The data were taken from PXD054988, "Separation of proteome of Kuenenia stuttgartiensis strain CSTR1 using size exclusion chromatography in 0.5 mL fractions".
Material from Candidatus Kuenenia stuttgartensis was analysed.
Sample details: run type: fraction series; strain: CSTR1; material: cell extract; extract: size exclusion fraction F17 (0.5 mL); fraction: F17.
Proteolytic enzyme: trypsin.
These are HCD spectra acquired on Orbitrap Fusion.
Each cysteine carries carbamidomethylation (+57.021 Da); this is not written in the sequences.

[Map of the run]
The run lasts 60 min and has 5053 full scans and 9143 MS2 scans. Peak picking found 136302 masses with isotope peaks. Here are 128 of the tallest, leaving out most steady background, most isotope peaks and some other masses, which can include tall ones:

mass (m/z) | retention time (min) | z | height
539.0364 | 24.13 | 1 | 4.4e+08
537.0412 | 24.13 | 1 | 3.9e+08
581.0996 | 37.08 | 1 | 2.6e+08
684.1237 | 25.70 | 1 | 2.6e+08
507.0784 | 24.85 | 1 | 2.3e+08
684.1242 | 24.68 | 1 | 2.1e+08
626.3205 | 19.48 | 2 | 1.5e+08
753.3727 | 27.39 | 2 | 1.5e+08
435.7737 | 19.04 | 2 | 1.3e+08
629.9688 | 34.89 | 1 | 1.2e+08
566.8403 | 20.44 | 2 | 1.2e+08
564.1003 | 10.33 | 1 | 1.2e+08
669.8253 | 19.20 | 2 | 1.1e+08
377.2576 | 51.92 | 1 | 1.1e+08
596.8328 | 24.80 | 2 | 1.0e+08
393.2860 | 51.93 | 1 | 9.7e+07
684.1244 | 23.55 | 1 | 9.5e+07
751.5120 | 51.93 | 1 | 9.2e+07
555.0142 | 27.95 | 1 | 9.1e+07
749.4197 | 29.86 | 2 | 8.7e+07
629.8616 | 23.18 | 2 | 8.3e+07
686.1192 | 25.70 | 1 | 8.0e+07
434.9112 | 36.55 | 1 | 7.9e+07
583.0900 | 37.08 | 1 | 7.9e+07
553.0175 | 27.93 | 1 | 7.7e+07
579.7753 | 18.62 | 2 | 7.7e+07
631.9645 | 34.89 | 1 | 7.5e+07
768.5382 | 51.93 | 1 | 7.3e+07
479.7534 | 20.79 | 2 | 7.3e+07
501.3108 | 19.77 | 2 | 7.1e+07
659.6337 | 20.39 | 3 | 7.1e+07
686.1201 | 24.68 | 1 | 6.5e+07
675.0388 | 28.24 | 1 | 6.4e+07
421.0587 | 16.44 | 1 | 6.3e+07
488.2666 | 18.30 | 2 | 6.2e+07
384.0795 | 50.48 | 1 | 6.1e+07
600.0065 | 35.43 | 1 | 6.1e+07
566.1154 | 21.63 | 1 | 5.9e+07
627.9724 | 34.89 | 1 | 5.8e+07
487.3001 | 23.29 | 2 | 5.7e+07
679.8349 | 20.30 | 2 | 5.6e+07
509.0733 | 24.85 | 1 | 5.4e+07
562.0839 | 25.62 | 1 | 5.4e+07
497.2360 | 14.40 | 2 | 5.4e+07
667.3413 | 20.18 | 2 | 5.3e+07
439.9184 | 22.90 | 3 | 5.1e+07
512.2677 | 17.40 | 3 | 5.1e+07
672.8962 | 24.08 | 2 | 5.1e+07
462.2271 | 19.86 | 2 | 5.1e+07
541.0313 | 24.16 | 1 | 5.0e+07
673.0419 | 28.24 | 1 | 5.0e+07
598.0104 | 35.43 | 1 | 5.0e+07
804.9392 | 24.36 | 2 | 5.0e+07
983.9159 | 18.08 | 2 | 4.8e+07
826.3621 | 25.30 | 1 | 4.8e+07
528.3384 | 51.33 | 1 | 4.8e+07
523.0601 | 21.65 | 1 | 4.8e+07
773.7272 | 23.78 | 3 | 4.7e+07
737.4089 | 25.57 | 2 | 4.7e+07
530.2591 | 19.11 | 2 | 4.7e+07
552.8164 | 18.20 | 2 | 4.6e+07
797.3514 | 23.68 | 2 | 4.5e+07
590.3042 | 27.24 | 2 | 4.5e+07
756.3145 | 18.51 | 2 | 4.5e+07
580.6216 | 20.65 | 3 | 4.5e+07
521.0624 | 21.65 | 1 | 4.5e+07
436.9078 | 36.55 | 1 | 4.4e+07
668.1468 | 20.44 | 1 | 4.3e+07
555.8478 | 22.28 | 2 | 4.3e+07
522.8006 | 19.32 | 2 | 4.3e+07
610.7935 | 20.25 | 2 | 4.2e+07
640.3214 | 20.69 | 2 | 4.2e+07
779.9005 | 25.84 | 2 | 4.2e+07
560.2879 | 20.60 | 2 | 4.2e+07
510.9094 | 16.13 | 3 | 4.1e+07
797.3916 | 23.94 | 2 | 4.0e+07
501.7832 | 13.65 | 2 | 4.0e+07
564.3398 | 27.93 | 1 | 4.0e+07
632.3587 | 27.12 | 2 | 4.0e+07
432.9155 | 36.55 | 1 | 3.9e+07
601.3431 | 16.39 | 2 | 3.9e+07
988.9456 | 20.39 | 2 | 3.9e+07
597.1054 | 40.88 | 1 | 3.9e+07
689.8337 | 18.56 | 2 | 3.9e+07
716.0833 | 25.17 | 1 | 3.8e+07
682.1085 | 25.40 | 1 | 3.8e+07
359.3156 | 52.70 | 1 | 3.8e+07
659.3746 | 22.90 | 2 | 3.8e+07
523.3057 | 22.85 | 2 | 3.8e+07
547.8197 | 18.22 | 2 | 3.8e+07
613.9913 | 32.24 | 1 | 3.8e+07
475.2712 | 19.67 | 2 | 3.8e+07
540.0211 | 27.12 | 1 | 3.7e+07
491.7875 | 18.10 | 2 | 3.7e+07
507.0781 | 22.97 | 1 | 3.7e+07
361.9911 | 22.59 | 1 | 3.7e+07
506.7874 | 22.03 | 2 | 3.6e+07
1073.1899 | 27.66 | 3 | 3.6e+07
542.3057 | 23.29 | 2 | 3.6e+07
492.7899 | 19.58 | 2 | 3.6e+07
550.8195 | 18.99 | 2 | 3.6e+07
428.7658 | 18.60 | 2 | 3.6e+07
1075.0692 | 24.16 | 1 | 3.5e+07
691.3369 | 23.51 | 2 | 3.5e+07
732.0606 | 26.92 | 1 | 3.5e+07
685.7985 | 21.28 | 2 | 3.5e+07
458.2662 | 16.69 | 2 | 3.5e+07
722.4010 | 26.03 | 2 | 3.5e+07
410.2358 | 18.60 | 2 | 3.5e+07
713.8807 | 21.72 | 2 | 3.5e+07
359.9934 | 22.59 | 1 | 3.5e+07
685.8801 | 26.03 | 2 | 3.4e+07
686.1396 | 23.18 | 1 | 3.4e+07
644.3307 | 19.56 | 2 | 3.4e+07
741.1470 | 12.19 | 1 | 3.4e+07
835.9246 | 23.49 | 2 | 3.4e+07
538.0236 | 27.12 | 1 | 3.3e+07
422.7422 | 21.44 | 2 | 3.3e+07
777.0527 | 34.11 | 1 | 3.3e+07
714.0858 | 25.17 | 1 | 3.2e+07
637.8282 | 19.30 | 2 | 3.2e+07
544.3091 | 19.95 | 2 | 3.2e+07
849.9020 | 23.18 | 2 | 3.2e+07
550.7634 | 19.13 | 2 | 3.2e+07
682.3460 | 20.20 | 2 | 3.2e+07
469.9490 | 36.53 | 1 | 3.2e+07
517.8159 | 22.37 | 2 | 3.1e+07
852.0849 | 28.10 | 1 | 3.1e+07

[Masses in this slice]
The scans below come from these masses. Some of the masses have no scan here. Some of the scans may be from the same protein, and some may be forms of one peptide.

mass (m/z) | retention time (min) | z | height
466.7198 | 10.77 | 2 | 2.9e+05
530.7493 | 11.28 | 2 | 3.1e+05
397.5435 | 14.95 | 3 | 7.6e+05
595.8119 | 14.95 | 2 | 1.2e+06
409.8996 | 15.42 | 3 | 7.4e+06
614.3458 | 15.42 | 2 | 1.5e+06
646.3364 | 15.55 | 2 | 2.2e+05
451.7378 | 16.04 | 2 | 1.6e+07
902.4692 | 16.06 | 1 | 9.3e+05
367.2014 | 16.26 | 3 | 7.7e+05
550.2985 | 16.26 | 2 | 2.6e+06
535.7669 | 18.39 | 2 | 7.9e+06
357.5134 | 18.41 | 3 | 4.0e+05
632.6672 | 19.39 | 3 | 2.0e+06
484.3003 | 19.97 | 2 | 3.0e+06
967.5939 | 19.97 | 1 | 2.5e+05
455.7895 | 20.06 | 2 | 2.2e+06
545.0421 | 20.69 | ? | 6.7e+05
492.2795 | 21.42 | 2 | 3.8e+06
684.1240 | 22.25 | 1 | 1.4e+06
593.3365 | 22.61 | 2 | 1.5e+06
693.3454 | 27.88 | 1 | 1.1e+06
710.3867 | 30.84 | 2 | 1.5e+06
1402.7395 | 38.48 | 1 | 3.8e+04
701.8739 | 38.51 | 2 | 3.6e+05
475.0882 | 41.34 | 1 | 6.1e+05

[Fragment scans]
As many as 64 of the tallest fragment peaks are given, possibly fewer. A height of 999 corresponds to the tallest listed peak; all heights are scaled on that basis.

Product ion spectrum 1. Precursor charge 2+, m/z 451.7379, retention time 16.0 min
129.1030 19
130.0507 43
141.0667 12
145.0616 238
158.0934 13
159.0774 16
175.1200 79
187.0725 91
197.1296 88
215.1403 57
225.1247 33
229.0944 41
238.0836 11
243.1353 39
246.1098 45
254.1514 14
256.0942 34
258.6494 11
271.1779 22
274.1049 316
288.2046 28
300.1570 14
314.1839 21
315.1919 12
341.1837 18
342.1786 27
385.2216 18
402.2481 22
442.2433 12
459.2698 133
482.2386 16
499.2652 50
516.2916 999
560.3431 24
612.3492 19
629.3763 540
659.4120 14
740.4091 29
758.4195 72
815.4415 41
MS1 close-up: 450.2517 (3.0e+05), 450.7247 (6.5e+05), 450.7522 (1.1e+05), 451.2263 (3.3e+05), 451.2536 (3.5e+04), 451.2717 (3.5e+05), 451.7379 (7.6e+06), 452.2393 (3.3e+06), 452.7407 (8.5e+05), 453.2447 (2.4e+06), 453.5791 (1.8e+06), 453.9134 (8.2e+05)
Possible sequences:
  SGELGGNLR (confident)
From: Similar to NADH oxidase (kustd1906, Q1PZY3, Kuenenia stuttgartiensis)
Peak labels: b2+ (145.0616), y1-NH3+ (158.0934), internal GE-CO (159.0774), y1+ (175.1200), internal GE (187.0725), internal EL-CO (215.1403), internal EL-H2O (225.1247), internal GGN (229.0944), internal EL (243.1353), a3+ (246.1098), b3-H2O+ (256.0942), y5++ (258.6494), y2-NH3+ (271.1779), b3+ (274.1049), y2+ (288.2046), internal GEL (300.1570), y6++ (315.1919), internal LGGN (342.1786), y3-NH3+ (385.2216), y3+ (402.2481), y4-NH3+ (442.2433), y4+ (459.2698), y5-NH3+ (499.2652), y5+ (516.2916), y6-NH3+ (612.3492), y6+ (629.3763), y7-H2O+ (740.4091), y7+ (758.4195), y8+ (815.4415)

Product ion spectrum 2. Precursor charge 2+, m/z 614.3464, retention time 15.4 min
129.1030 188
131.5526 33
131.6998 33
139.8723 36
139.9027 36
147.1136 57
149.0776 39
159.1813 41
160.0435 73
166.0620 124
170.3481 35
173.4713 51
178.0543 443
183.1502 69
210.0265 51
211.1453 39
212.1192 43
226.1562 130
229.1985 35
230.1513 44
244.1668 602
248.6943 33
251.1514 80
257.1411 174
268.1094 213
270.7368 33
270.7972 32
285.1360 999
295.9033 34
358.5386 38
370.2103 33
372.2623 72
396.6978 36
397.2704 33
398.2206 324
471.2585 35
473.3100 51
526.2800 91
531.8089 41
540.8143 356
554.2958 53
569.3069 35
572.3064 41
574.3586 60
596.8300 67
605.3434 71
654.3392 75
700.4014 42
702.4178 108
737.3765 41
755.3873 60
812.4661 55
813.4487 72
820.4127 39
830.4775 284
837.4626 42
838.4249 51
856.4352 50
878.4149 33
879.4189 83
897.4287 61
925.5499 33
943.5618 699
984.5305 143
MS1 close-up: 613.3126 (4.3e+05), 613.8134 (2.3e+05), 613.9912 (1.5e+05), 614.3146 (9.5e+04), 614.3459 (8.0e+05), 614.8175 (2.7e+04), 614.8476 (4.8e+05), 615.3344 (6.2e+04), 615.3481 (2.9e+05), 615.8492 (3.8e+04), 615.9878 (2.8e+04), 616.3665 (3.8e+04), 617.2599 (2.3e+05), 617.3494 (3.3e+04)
Possible sequences:
  FHLQQTTKPK (confident)
From: Similar to NADH oxidase (kustd1906, Q1PZY3, Kuenenia stuttgartiensis)
Peak labels: y1-H2O+ (129.1030), y1+ (147.1136), y2-H2O+ (226.1562), internal TK (230.1513), y2+ (244.1668), internal HL (251.1514), a2+ (257.1411), b2+ (285.1360), internal LQQ (370.2103), y3+ (372.2623), b3+ (398.2206), internal LQQT (471.2585), y4+ (473.3100), b4+ (526.2800), y9-H2O++ (531.8089), y9++ (540.8143), y5+ (574.3586), parent-H2O++ (605.3434), b5+ (654.3392), y6+ (702.4178), b6-H2O+ (737.3765), b6+ (755.3873), y7-H2O+ (812.4661), y7-NH3+ (813.4487), y7+ (830.4775), b7-H2O+ (838.4249), b7+ (856.4352), y8-H2O+ (925.5499), y8+ (943.5618), b8+ (984.5305)

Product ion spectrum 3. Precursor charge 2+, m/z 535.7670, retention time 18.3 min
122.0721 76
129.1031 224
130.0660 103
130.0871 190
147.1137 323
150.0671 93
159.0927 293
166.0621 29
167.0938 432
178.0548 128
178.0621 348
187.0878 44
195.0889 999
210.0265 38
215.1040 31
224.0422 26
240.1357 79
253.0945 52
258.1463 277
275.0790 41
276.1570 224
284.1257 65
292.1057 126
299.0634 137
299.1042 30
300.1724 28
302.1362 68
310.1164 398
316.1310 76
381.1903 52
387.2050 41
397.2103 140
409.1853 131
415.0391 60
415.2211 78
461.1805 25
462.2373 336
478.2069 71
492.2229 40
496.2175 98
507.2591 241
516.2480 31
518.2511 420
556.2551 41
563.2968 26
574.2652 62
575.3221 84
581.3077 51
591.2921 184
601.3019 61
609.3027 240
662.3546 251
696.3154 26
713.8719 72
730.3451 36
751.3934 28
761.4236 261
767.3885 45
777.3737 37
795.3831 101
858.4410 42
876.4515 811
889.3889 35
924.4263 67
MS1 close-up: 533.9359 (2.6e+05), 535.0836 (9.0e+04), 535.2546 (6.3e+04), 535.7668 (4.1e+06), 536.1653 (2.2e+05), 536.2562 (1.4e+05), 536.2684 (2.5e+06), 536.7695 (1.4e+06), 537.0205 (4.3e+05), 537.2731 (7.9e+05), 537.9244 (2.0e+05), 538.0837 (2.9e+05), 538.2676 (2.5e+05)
Possible sequences:
  GHDVSLWEK (confident)
From: Similar to NADH oxidase (kustd1906, Q1PZY3, Kuenenia stuttgartiensis)
Peak labels: y1-H2O+ (129.1031), y1-NH3+ (130.0871), y1+ (147.1137), W immonium (159.0927), a2+ (167.0938), b2+ (195.0889), internal DV (215.1040), internal HD (253.0945), y2-H2O+ (258.1463), y2+ (276.1570), internal DVS-H2O (284.1257), b3-H2O+ (292.1057), internal LW (300.1724), internal DVS (302.1362), b3+ (310.1164), internal WE (316.1310), a4+ (381.1903), internal SLW (387.2050), b4+ (409.1853), internal DVSL (415.2211), y3+ (462.2373), b5-H2O+ (478.2069), b5+ (496.2175), y8++ (507.2591), internal SLWE (516.2480), y4+ (575.3221), a6+ (581.3077), b6-H2O+ (591.2921), b6+ (609.3027), y5+ (662.3546), y6+ (761.4236), a7+ (767.3885), b7-H2O+ (777.3737), b7+ (795.3831), y7-H2O+ (858.4410), y7+ (876.4515), b8+ (924.4263)

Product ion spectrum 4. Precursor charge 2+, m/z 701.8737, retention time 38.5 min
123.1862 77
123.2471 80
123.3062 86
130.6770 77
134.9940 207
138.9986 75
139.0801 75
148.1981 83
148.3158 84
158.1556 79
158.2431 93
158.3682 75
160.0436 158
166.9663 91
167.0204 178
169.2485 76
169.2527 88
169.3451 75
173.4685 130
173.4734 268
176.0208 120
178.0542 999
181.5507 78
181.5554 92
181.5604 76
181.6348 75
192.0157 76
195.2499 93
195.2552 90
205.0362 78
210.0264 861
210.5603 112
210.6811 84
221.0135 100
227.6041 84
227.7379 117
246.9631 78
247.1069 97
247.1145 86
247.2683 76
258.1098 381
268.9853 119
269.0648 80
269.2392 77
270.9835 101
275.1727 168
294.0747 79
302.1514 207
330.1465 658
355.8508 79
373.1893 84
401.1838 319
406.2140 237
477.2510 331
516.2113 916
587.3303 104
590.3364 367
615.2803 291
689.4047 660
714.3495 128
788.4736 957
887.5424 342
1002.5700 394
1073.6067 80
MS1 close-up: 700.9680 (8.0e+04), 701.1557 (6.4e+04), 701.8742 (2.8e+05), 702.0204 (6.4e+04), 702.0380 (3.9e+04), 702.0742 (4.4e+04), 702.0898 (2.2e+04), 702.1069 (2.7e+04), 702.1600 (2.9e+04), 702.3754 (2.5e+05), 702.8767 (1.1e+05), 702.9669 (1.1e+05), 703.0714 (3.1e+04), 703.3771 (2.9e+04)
Possible sequences:
  (-17.03)-QFAADVVVLAMGAK (confident)
From: Similar to NADH oxidase (kustd1906, Q1PZY3, Kuenenia stuttgartiensis)
Peak labels: internal AAD (258.1098), y3+ (275.1727), a3+ (302.1514), b3+ (330.1465), a4+ (373.1893), b4+ (401.1838), y4+ (406.2140), y5+ (477.2510), b5+ (516.2113), y6+ (590.3364), b6+ (615.2803), y7+ (689.4047), b7+ (714.3495), y8+ (788.4736), y9+ (887.5424), y10+ (1002.5700), y11+ (1073.6067)

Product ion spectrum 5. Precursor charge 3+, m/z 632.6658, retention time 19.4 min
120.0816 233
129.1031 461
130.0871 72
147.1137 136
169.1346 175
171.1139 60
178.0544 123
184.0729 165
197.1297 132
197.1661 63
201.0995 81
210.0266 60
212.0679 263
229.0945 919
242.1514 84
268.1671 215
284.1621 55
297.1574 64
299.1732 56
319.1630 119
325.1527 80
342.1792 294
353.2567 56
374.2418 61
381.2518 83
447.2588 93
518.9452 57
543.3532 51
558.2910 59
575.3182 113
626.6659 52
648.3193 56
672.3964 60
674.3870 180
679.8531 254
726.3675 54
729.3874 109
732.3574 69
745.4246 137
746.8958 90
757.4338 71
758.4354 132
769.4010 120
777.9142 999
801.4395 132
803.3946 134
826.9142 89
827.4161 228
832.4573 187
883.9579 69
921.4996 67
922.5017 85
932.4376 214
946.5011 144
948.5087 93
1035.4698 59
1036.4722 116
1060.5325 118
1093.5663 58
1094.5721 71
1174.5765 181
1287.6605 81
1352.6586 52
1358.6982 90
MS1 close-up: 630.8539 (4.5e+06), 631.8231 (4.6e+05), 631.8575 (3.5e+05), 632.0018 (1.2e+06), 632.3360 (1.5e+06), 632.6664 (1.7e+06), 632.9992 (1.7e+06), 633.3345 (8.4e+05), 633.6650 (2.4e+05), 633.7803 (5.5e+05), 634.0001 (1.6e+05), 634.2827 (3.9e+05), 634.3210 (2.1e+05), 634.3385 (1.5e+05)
Possible sequences:
  NNIPVALNKEANEDNIK (confident)
From: Similar to NADH oxidase (kustd1906, Q1PZY3, Kuenenia stuttgartiensis)
Peak labels: y1-H2O+ (129.1031), y1-NH3+ (130.0871), y1+ (147.1137), internal PV-CO (169.1346), internal VA (171.1139), internal PV (197.1297), a2+ (201.0995), b2-NH3+ (212.0679), b2+ (229.0945), internal PVA (268.1671), internal ALN (299.1732), b3-NH3+ (325.1527), b3+ (342.1792), y3+ (374.2418), internal IPVA (381.2518), y14+++ (518.9452), parent-H2O+++ (626.6659), y12++ (679.8531), y13++ (729.3874), y6+ (732.3574), y14-NH3++ (769.4010), y14++ (777.9142), y7+ (803.3946), y8+ (932.4376), y9+ (1060.5325), y10+ (1174.5765), y11+ (1287.6605), y12+ (1358.6982)

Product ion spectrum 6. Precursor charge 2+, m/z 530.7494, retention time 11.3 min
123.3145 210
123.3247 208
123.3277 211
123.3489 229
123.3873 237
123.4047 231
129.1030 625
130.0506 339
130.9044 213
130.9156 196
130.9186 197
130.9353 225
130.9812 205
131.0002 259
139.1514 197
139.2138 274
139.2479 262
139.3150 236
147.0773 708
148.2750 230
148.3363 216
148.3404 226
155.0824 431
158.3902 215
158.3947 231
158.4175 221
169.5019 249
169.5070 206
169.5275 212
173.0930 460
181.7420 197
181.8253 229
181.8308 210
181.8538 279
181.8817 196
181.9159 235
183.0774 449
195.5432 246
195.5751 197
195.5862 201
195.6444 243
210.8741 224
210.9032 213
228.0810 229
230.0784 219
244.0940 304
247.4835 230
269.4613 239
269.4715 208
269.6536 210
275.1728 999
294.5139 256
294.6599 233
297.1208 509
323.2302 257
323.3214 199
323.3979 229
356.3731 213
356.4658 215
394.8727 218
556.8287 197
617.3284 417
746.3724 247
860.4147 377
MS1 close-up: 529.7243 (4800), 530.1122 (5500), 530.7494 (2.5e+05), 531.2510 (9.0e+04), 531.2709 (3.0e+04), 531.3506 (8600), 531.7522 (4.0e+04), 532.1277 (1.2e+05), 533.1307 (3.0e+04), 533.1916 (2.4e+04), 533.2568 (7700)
Possible sequences:
  EANEDNIKQ (confident)
From: Similar to NADH oxidase (kustd1906, Q1PZY3, Kuenenia stuttgartiensis)
Peak labels: y1-NH3+ (130.0506), y1+ (147.0773), a2+ (173.0930), b2-H2O+ (183.0774), y2+ (275.1728), b3-H2O+ (297.1208), y5+ (617.3284), y6+ (746.3724), y7+ (860.4147)

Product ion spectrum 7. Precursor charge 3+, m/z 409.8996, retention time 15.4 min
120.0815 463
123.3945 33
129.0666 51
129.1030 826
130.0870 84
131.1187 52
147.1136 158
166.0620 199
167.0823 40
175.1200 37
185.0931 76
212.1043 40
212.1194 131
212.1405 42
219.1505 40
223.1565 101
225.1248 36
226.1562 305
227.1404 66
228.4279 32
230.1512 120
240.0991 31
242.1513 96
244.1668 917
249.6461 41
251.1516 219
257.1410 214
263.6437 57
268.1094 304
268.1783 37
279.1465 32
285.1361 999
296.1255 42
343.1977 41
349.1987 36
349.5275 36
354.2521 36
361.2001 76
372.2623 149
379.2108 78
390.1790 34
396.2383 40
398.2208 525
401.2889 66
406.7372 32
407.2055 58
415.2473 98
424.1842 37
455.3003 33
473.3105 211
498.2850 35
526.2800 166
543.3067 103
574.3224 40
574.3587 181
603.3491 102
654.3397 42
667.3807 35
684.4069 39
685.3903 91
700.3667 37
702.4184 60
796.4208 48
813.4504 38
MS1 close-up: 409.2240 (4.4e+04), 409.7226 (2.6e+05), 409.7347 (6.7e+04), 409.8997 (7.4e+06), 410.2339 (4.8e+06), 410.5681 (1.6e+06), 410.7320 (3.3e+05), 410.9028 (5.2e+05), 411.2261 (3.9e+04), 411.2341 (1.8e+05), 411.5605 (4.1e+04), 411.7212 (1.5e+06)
Same neutral mass as scan 2, in a different charge state and at about the same time. Recurring here: scan 2's b4+, b5+, y1+, y2+, y3+, y4+, y5+ and y6+.
Possible sequences:
  FHLQQTTKPK (confident)
From: Similar to NADH oxidase (kustd1906, Q1PZY3, Kuenenia stuttgartiensis)
Peak labels: F immonium (120.0815), y1-H2O+ (129.1030), y1-NH3+ (130.0870), y1+ (147.1136), internal TK-H2O (212.1405), internal HL-CO (223.1565), y2-H2O+ (226.1562), y2-NH3+ (227.1404), internal TK (230.1512), internal LQ (242.1513), y2+ (244.1668), internal HL (251.1516), a2+ (257.1410), b4++ (263.6437), b2+ (285.1361), y6-NH3++ (343.1977), y3-H2O+ (354.2521), y3+ (372.2623), internal HLQ (379.2108), b3+ (398.2208), y7-H2O++ (406.7372), y4-H2O+ (455.3003), y4+ (473.3105), a4+ (498.2850), b4+ (526.2800), y5+ (574.3587), b5+ (654.3397), y6-H2O+ (684.4069), y6-NH3+ (685.3903), y6+ (702.4184), y7-NH3+ (813.4504)

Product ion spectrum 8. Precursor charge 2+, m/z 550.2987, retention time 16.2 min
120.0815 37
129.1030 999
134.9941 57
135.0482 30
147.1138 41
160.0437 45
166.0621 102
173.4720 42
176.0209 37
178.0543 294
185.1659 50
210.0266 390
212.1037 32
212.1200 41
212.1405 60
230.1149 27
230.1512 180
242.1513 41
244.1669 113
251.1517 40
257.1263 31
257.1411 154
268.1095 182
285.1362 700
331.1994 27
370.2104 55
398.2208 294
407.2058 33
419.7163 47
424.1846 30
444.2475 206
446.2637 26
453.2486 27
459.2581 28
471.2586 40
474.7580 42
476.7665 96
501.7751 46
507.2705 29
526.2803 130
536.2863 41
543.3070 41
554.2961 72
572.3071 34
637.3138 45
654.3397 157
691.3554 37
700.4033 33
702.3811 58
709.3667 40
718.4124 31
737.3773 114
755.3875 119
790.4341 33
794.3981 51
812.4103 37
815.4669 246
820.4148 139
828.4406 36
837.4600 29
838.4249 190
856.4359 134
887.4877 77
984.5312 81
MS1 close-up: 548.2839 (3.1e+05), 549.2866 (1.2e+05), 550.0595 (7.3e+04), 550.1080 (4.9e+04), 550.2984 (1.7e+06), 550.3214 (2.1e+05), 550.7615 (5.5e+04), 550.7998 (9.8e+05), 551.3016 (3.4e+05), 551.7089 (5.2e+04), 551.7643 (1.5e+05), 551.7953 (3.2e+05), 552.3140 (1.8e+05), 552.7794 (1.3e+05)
Compared with scan 7, this peptide measures about 128.09 Da lighter. The peaks in common include that scan's b2+, b3+, b4+ and b5+. Moved by the same mass: scan 7's y3+ to 244.1669 (y2+ here), y5+ to 446.2637 (y4+ here).
Possible sequences:
  FHLQQTTKP (confident)
From: Similar to NADH oxidase (kustd1906, Q1PZY3, Kuenenia stuttgartiensis)
Peak labels: F immonium (120.0815), internal QT-H2O (212.1037), internal TK-H2O (212.1405), internal QT (230.1149), internal TK (230.1512), internal LQ (242.1513), y2+ (244.1669), internal HL (251.1517), internal QQ (257.1263), a2+ (257.1411), b2+ (285.1362), internal TTK (331.1994), internal LQQ (370.2104), b3+ (398.2208), b7-H2O++ (419.7163), y4+ (446.2637), internal QTTK (459.2581), internal LQQT (471.2586), y8++ (476.7665), internal HLQQ (507.2705), b4+ (526.2803), b5-NH3+ (637.3138), b5+ (654.3397), y6+ (702.3811), b6-H2O+ (737.3773), b6+ (755.3875), y7+ (815.4669), a7+ (828.4406), b7-H2O+ (838.4249), b7+ (856.4359), b8+ (984.5312)

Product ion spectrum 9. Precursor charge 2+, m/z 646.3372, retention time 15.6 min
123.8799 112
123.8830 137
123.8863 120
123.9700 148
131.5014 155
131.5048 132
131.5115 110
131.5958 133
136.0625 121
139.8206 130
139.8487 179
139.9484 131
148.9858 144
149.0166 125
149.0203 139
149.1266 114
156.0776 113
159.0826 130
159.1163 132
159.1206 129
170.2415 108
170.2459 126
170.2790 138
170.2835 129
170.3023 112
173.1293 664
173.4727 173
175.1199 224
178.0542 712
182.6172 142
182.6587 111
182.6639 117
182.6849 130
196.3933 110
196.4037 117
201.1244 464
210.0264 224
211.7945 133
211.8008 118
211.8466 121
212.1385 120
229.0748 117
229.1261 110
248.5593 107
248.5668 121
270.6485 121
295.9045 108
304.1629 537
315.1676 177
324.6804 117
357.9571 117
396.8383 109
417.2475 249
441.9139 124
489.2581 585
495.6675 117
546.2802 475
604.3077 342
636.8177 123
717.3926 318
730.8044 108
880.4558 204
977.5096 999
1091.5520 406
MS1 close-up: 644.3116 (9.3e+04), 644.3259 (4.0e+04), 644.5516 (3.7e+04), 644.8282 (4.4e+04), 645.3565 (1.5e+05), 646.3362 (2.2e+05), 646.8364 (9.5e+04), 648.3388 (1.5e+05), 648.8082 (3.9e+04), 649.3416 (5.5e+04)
Possible sequences:
  TVNPYIGKDER (confident)
From: Similar to NADH oxidase (kustd1906, Q1PZY3, Kuenenia stuttgartiensis)
Peak labels: a2+ (173.1293), y1+ (175.1199), b2+ (201.1244), y2+ (304.1629), b3+ (315.1676), y8++ (489.2581), y9++ (546.2802), y5+ (604.3077), y6+ (717.3926), y7+ (880.4558), y8+ (977.5096), y9+ (1091.5520)

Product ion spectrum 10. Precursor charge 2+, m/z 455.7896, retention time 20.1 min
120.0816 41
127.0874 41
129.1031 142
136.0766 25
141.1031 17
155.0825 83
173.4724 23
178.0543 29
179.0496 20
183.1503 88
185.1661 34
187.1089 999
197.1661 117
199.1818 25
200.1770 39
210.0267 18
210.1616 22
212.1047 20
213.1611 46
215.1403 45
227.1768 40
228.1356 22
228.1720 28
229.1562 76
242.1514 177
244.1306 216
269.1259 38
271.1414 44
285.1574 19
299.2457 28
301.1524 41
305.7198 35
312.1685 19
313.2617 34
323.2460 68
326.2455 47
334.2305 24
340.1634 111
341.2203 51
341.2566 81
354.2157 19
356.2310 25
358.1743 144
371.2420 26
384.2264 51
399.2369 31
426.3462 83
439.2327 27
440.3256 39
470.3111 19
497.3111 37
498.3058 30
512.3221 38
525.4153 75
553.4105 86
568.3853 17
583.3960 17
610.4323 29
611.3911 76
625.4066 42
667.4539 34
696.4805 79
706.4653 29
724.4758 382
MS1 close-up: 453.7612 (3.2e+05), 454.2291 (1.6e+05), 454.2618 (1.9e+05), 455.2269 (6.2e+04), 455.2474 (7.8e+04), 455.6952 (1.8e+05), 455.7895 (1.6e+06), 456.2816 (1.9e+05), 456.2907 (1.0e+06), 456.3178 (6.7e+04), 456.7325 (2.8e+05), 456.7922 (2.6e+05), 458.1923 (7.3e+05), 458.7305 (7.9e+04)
Possible sequences:
  KVLIVGGGPA (probable)
From: Similar to NADH oxidase (kustd1906, Q1PZY3, Kuenenia stuttgartiensis)
Peak labels: internal GP-CO (127.0874), internal GP (155.0825), internal VL-CO (185.1661), y2+ (187.1089), internal LI-CO (199.1818), a2+ (200.1770), b2-H2O+ (210.1616), internal GGP (212.1047), internal VL (213.1611), internal LI (227.1768), b2+ (228.1720), y3+ (244.1306), internal GGGP (269.1259), internal VGGG (271.1414), y4+ (301.1524), b6++ (305.7198), a3+ (313.2617), b3-H2O+ (323.2460), internal VLI (326.2455), b7++ (334.2305), b3+ (341.2566), y5+ (358.1743), a5+ (525.4153), b5+ (553.4105), b6+ (610.4323), b7+ (667.4539), a8+ (696.4805), b8-H2O+ (706.4653), b8+ (724.4758)

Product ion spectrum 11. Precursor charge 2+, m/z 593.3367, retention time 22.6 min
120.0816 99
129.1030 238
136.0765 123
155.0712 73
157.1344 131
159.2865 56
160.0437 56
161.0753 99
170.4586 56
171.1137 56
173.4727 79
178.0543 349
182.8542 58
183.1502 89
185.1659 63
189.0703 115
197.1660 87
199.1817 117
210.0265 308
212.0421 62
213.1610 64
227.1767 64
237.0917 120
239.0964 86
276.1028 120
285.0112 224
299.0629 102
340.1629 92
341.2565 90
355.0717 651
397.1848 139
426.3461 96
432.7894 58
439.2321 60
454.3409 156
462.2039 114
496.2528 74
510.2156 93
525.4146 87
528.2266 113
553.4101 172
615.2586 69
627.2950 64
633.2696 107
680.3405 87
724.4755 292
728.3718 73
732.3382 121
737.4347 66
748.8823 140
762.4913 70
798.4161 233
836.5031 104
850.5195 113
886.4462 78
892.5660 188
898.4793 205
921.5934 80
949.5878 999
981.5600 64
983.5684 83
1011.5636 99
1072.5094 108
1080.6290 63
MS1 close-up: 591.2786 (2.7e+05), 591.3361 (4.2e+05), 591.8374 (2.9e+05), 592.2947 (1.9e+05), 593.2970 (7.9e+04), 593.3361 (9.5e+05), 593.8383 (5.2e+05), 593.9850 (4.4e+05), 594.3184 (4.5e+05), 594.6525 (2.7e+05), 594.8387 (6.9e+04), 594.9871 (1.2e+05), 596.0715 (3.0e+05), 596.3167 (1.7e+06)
Against scan 10, the neutral mass is about 275.09 Da heavier. Recurring here: scan 10's b3+, b5+ and b8+. Moved by the same mass: that scan's y2+ to 462.2039 (y5+ here), y5+ to 633.2696 (y8+ here).
Possible sequences:
  KVLIVGGGPAGMS (confident)
From: Similar to NADH oxidase (kustd1906, Q1PZY3, Kuenenia stuttgartiensis)
Peak labels: y2+ (237.0917), y3-H2O+ (276.1028), b3+ (341.2565), a4+ (426.3461), b4+ (454.3409), y5+ (462.2039), a5+ (525.4146), b5+ (553.4101), y8-H2O+ (615.2586), y8+ (633.2696), b8+ (724.4755), y9+ (732.3382), b10+ (892.5660), a11+ (921.5934), b11+ (949.5878), b12+ (1080.6290)

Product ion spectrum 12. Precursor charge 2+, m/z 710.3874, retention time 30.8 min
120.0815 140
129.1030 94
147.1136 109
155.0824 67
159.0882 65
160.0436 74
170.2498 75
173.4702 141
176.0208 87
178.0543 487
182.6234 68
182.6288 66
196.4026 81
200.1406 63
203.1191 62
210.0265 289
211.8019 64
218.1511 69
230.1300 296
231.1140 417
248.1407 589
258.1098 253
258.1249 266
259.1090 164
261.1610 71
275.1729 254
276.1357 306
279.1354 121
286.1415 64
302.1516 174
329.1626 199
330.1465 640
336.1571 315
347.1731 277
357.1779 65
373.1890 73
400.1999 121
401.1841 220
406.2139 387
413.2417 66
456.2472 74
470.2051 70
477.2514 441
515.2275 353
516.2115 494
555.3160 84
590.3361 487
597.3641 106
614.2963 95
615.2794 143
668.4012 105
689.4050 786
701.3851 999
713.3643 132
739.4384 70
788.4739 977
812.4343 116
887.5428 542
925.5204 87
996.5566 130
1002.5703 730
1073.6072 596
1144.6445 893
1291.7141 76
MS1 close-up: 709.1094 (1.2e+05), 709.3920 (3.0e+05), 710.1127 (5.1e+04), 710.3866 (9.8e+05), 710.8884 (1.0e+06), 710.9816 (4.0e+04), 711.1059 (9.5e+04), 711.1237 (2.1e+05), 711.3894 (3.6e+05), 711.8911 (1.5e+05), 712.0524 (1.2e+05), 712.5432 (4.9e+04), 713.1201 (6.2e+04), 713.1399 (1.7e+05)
Relative to scan 4, this peptide measures about 17.03 Da heavier. The peaks in common include scan 4's y4+, y5+, y6+, y7+, y8+, y9+, y10+ and y11+. Moved by the same mass: scan 4's b3+ to 347.1731.
Possible sequences:
  QFAADVVVLAMGAK (confident)
From: Similar to NADH oxidase (kustd1906, Q1PZY3, Kuenenia stuttgartiensis)
Peak labels: F immonium (120.0815), y1-H2O+ (129.1030), y1+ (147.1136), y2-H2O+ (200.1406), y2+ (218.1511), a2+ (248.1407), internal AAD (258.1098), b2-H2O+ (258.1249), b2-NH3+ (259.1090), y3+ (275.1729), b2+ (276.1357), internal ADV (286.1415), b3-H2O+ (329.1626), b3-NH3+ (330.1465), b3+ (347.1731), internal AADV (357.1779), b4-H2O+ (400.1999), b4-NH3+ (401.1841), y4+ (406.2139), internal DVVV (413.2417), y5+ (477.2514), b5-H2O+ (515.2275), b5-NH3+ (516.2115), y6+ (590.3361), b6-H2O+ (614.2963), b6-NH3+ (615.2794), y7+ (689.4050), parent-H2O++ (701.3851), b7-H2O+ (713.3643), y8+ (788.4739), b8-H2O+ (812.4343), y9+ (887.5428), b9-H2O+ (925.5204), b10-H2O+ (996.5566), y10+ (1002.5703), y11+ (1073.6072), y12+ (1144.6445), y13+ (1291.7141)

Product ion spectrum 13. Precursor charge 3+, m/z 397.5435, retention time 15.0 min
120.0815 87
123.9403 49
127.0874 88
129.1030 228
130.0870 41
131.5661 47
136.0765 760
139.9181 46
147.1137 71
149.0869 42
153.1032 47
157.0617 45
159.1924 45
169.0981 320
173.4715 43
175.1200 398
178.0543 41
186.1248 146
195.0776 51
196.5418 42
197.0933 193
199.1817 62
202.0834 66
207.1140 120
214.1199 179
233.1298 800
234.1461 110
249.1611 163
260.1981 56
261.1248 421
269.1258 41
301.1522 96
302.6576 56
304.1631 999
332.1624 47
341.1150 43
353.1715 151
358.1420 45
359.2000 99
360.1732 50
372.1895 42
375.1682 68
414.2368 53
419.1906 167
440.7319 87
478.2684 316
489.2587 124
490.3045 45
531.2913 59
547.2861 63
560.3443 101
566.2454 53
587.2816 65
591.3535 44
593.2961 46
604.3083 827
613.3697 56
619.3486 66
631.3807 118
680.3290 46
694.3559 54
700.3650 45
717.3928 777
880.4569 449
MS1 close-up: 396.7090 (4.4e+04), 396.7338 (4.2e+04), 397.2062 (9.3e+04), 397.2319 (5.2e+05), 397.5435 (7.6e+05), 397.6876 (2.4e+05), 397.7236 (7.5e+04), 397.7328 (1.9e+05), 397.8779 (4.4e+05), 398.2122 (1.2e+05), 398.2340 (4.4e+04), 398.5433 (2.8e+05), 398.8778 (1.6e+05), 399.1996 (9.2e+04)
Relative to scan 9, the neutral mass is about 101.05 Da lighter. Shared peaks include that scan's y1+, y2+, y5+, y6+, y7+ and y8++. Shifted by that mass: that scan's b3+ to 214.1199 (b2+ here).
Possible sequences:
  VNPYIGKDER (confident)
From: Similar to NADH oxidase (kustd1906, Q1PZY3, Kuenenia stuttgartiensis)
Peak labels: Y immonium (136.0765), y1+ (175.1200), a2+ (186.1248), b2-NH3+ (197.0933), b2+ (214.1199), internal PY-CO (233.1298), internal PY (261.1248), internal GKD (301.1522), y5++ (302.6576), y2+ (304.1631), y6++ (359.2000), internal NPY (375.1682), internal IGKD (414.2368), y3+ (419.1906), y7++ (440.7319), y8++ (489.2587), y4+ (547.2861), y5-NH3+ (587.2816), y5+ (604.3083), y6-NH3+ (700.3650), y6+ (717.3928), y7+ (880.4569)

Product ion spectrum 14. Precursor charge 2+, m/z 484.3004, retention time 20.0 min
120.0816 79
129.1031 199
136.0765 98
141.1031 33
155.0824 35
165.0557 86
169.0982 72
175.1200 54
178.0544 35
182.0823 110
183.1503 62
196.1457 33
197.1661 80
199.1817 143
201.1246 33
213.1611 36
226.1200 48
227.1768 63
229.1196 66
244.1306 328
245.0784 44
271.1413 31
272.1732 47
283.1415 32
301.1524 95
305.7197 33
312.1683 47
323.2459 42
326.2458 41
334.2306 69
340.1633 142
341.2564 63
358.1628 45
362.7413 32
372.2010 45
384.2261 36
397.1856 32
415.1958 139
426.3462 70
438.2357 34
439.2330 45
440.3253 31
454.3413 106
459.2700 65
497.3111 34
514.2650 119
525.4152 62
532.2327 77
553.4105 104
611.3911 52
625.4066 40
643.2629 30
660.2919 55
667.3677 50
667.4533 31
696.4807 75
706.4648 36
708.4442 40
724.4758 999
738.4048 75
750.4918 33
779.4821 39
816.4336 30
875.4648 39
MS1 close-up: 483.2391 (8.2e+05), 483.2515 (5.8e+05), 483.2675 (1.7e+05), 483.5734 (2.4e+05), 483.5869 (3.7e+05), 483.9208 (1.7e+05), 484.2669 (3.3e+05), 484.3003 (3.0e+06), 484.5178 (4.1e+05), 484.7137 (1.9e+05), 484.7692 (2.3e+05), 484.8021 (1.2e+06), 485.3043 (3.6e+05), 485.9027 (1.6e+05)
Compared with scan 10, this peptide measures about 57.02 Da heavier. The peaks in common include scan 10's b3+, b5+, b6++, b7+, b7++ and b8+. Shifted by that mass: that scan's y2+ to 244.1306 (y3+ here), y3+ to 301.1524 (y4+ here), y5+ to 415.1958 (y6+ here).
Possible sequences:
  KVLIVGGGPAG (probable)
From: Similar to NADH oxidase (kustd1906, Q1PZY3, Kuenenia stuttgartiensis)
Peak labels: internal PA-CO (141.1031), internal GP (155.0824), internal PA (169.0982), internal LI-CO (199.1817), internal VL (213.1611), y3-H2O+ (226.1200), internal LI (227.1768), y3+ (244.1306), internal VGGG (271.1413), y4-H2O+ (283.1415), y4+ (301.1524), b6++ (305.7197), b3-H2O+ (323.2459), internal VLI (326.2458), b7++ (334.2306), b3+ (341.2564), b8++ (362.7413), y6+ (415.1958), a4+ (426.3462), b4+ (454.3413), y7+ (514.2650), a5+ (525.4152), b5+ (553.4105), b7+ (667.4533), a8+ (696.4807), b8-H2O+ (706.4648), b8+ (724.4758)

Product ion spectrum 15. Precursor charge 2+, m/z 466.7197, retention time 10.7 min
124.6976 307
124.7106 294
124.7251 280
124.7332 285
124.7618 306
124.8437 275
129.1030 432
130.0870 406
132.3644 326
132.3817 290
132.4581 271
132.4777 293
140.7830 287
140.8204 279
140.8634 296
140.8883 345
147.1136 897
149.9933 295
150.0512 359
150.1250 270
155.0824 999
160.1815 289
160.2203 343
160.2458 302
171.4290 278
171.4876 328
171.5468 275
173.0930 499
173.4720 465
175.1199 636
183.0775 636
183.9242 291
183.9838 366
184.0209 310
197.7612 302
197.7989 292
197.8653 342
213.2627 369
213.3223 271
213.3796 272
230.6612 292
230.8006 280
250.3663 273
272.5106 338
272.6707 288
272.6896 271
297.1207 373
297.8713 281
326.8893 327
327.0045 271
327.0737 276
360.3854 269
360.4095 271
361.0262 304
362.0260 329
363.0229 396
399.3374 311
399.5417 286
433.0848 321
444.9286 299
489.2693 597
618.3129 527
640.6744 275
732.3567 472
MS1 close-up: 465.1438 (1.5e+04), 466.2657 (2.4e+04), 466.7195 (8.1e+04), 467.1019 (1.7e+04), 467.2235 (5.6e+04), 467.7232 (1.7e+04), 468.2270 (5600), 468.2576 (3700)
Compared with scan 6, this peptide measures about 128.06 Da lighter. Shifted by that mass: that scan's y2+ to 147.1136 (y1+ here), y5+ to 489.2693 (y4+ here), y6+ to 618.3129 (y5+ here), y7+ to 732.3567 (y6+ here).
Possible sequences:
  EANEDNIK (confident)
From: Similar to NADH oxidase (kustd1906, Q1PZY3, Kuenenia stuttgartiensis)
Peak labels: y1-H2O+ (129.1030), y1-NH3+ (130.0870), y1+ (147.1136), a2+ (173.0930), b2-H2O+ (183.0775), b3-H2O+ (297.1207), y4+ (489.2693), y5+ (618.3129), y6+ (732.3567)

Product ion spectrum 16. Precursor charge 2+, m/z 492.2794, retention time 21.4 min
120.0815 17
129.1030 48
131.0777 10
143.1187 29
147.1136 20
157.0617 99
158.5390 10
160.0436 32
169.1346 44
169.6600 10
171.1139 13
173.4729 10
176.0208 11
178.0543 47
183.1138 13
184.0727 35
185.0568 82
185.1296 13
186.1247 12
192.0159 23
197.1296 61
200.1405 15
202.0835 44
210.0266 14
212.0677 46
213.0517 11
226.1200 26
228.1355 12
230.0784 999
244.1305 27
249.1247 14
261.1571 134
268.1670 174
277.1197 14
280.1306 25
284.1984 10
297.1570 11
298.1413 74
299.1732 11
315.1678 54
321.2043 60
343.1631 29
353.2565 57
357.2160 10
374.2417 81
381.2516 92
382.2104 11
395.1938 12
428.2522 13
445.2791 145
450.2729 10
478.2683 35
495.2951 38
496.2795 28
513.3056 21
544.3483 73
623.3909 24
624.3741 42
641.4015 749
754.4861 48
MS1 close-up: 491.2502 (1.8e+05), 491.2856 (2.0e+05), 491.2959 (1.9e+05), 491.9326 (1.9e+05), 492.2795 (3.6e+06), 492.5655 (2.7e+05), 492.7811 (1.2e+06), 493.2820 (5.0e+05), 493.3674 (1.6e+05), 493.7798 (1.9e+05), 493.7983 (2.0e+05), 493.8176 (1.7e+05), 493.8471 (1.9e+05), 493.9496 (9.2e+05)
Possible sequences:
  N(+0.98)NIPVALNK (likely)
  NN(+0.98)IPVALNK (unlikely)
From: Similar to NADH oxidase (kustd1906, Q1PZY3, Kuenenia stuttgartiensis)
Peak labels, assuming the first: y1-H2O+ (129.1030), internal VA-CO (143.1187), y1+ (147.1136), internal PV-CO (169.1346), internal VA (171.1139), internal AL (185.1296), internal PV (197.1296), internal NI-CO (200.1405), a2+ (202.0835), b2-H2O+ (212.0677), b2-NH3+ (213.0517), internal NI (228.1355), b2+ (230.0784), y2-NH3+ (244.1305), y2+ (261.1571), internal PVA (268.1670), internal VAL (284.1984), internal ALN (299.1732), a3+ (315.1678), y6++ (321.2043), b3+ (343.1631), y3-NH3+ (357.2160), y3+ (374.2417), internal IPVA (381.2516), y4-NH3+ (428.2522), y4+ (445.2791), internal PVALN (495.2951), y5+ (544.3483), y6-NH3+ (624.3741), y6+ (641.4015), y7+ (754.4861)

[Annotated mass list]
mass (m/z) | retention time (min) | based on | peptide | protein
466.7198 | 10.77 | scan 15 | EANEDNIK | Similar to NADH oxidase (Q1PZY3)
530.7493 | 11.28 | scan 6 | EANEDNIKQ | Similar to NADH oxidase (Q1PZY3)
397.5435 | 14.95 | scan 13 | VNPYIGKDER | Similar to NADH oxidase (Q1PZY3)
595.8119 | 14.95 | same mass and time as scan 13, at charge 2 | VNPYIGKDER | Similar to NADH oxidase (Q1PZY3)
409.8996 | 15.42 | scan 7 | FHLQQTTKPK | Similar to NADH oxidase (Q1PZY3)
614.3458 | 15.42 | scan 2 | FHLQQTTKPK | Similar to NADH oxidase (Q1PZY3)
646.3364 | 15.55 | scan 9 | TVNPYIGKDER | Similar to NADH oxidase (Q1PZY3)
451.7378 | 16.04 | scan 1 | SGELGGNLR | Similar to NADH oxidase (Q1PZY3)
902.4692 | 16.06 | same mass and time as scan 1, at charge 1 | SGELGGNLR | Similar to NADH oxidase (Q1PZY3)
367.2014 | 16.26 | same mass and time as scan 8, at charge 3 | FHLQQTTKP | Similar to NADH oxidase (Q1PZY3)
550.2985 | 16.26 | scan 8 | FHLQQTTKP | Similar to NADH oxidase (Q1PZY3)
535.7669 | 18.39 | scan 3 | GHDVSLWEK | Similar to NADH oxidase (Q1PZY3)
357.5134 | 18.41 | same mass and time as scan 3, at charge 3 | GHDVSLWEK | Similar to NADH oxidase (Q1PZY3)
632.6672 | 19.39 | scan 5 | NNIPVALNKEANEDNIK | Similar to NADH oxidase (Q1PZY3)
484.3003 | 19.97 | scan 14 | KVLIVGGGPAG | Similar to NADH oxidase (Q1PZY3)
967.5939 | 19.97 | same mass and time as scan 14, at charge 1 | KVLIVGGGPAG | Similar to NADH oxidase (Q1PZY3)
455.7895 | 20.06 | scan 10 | KVLIVGGGPA | Similar to NADH oxidase (Q1PZY3)
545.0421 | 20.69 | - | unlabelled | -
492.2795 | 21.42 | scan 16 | N(+0.98)NIPVALNK (site uncertain) | Similar to NADH oxidase (Q1PZY3)
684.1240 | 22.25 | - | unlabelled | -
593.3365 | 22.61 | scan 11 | KVLIVGGGPAGMS | Similar to NADH oxidase (Q1PZY3)
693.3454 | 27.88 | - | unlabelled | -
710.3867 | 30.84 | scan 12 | QFAADVVVLAMGAK | Similar to NADH oxidase (Q1PZY3)
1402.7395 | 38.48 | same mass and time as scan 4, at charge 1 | (-17.03)-QFAADVVVLAMGAK | Similar to NADH oxidase (Q1PZY3)
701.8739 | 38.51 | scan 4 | (-17.03)-QFAADVVVLAMGAK | Similar to NADH oxidase (Q1PZY3)
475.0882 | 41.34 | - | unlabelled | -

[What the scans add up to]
- Scans 1, 2, 3, 4, 5, 6, 7, 8, 9, 10, 11, 12, 13, 14, 15 and 16: 14 peptides of Similar to NADH oxidase (kustd1906, Q1PZY3, Kuenenia stuttgartiensis). These scans cover residues 378-411, 420-437 and 462-492 of its 659 residues.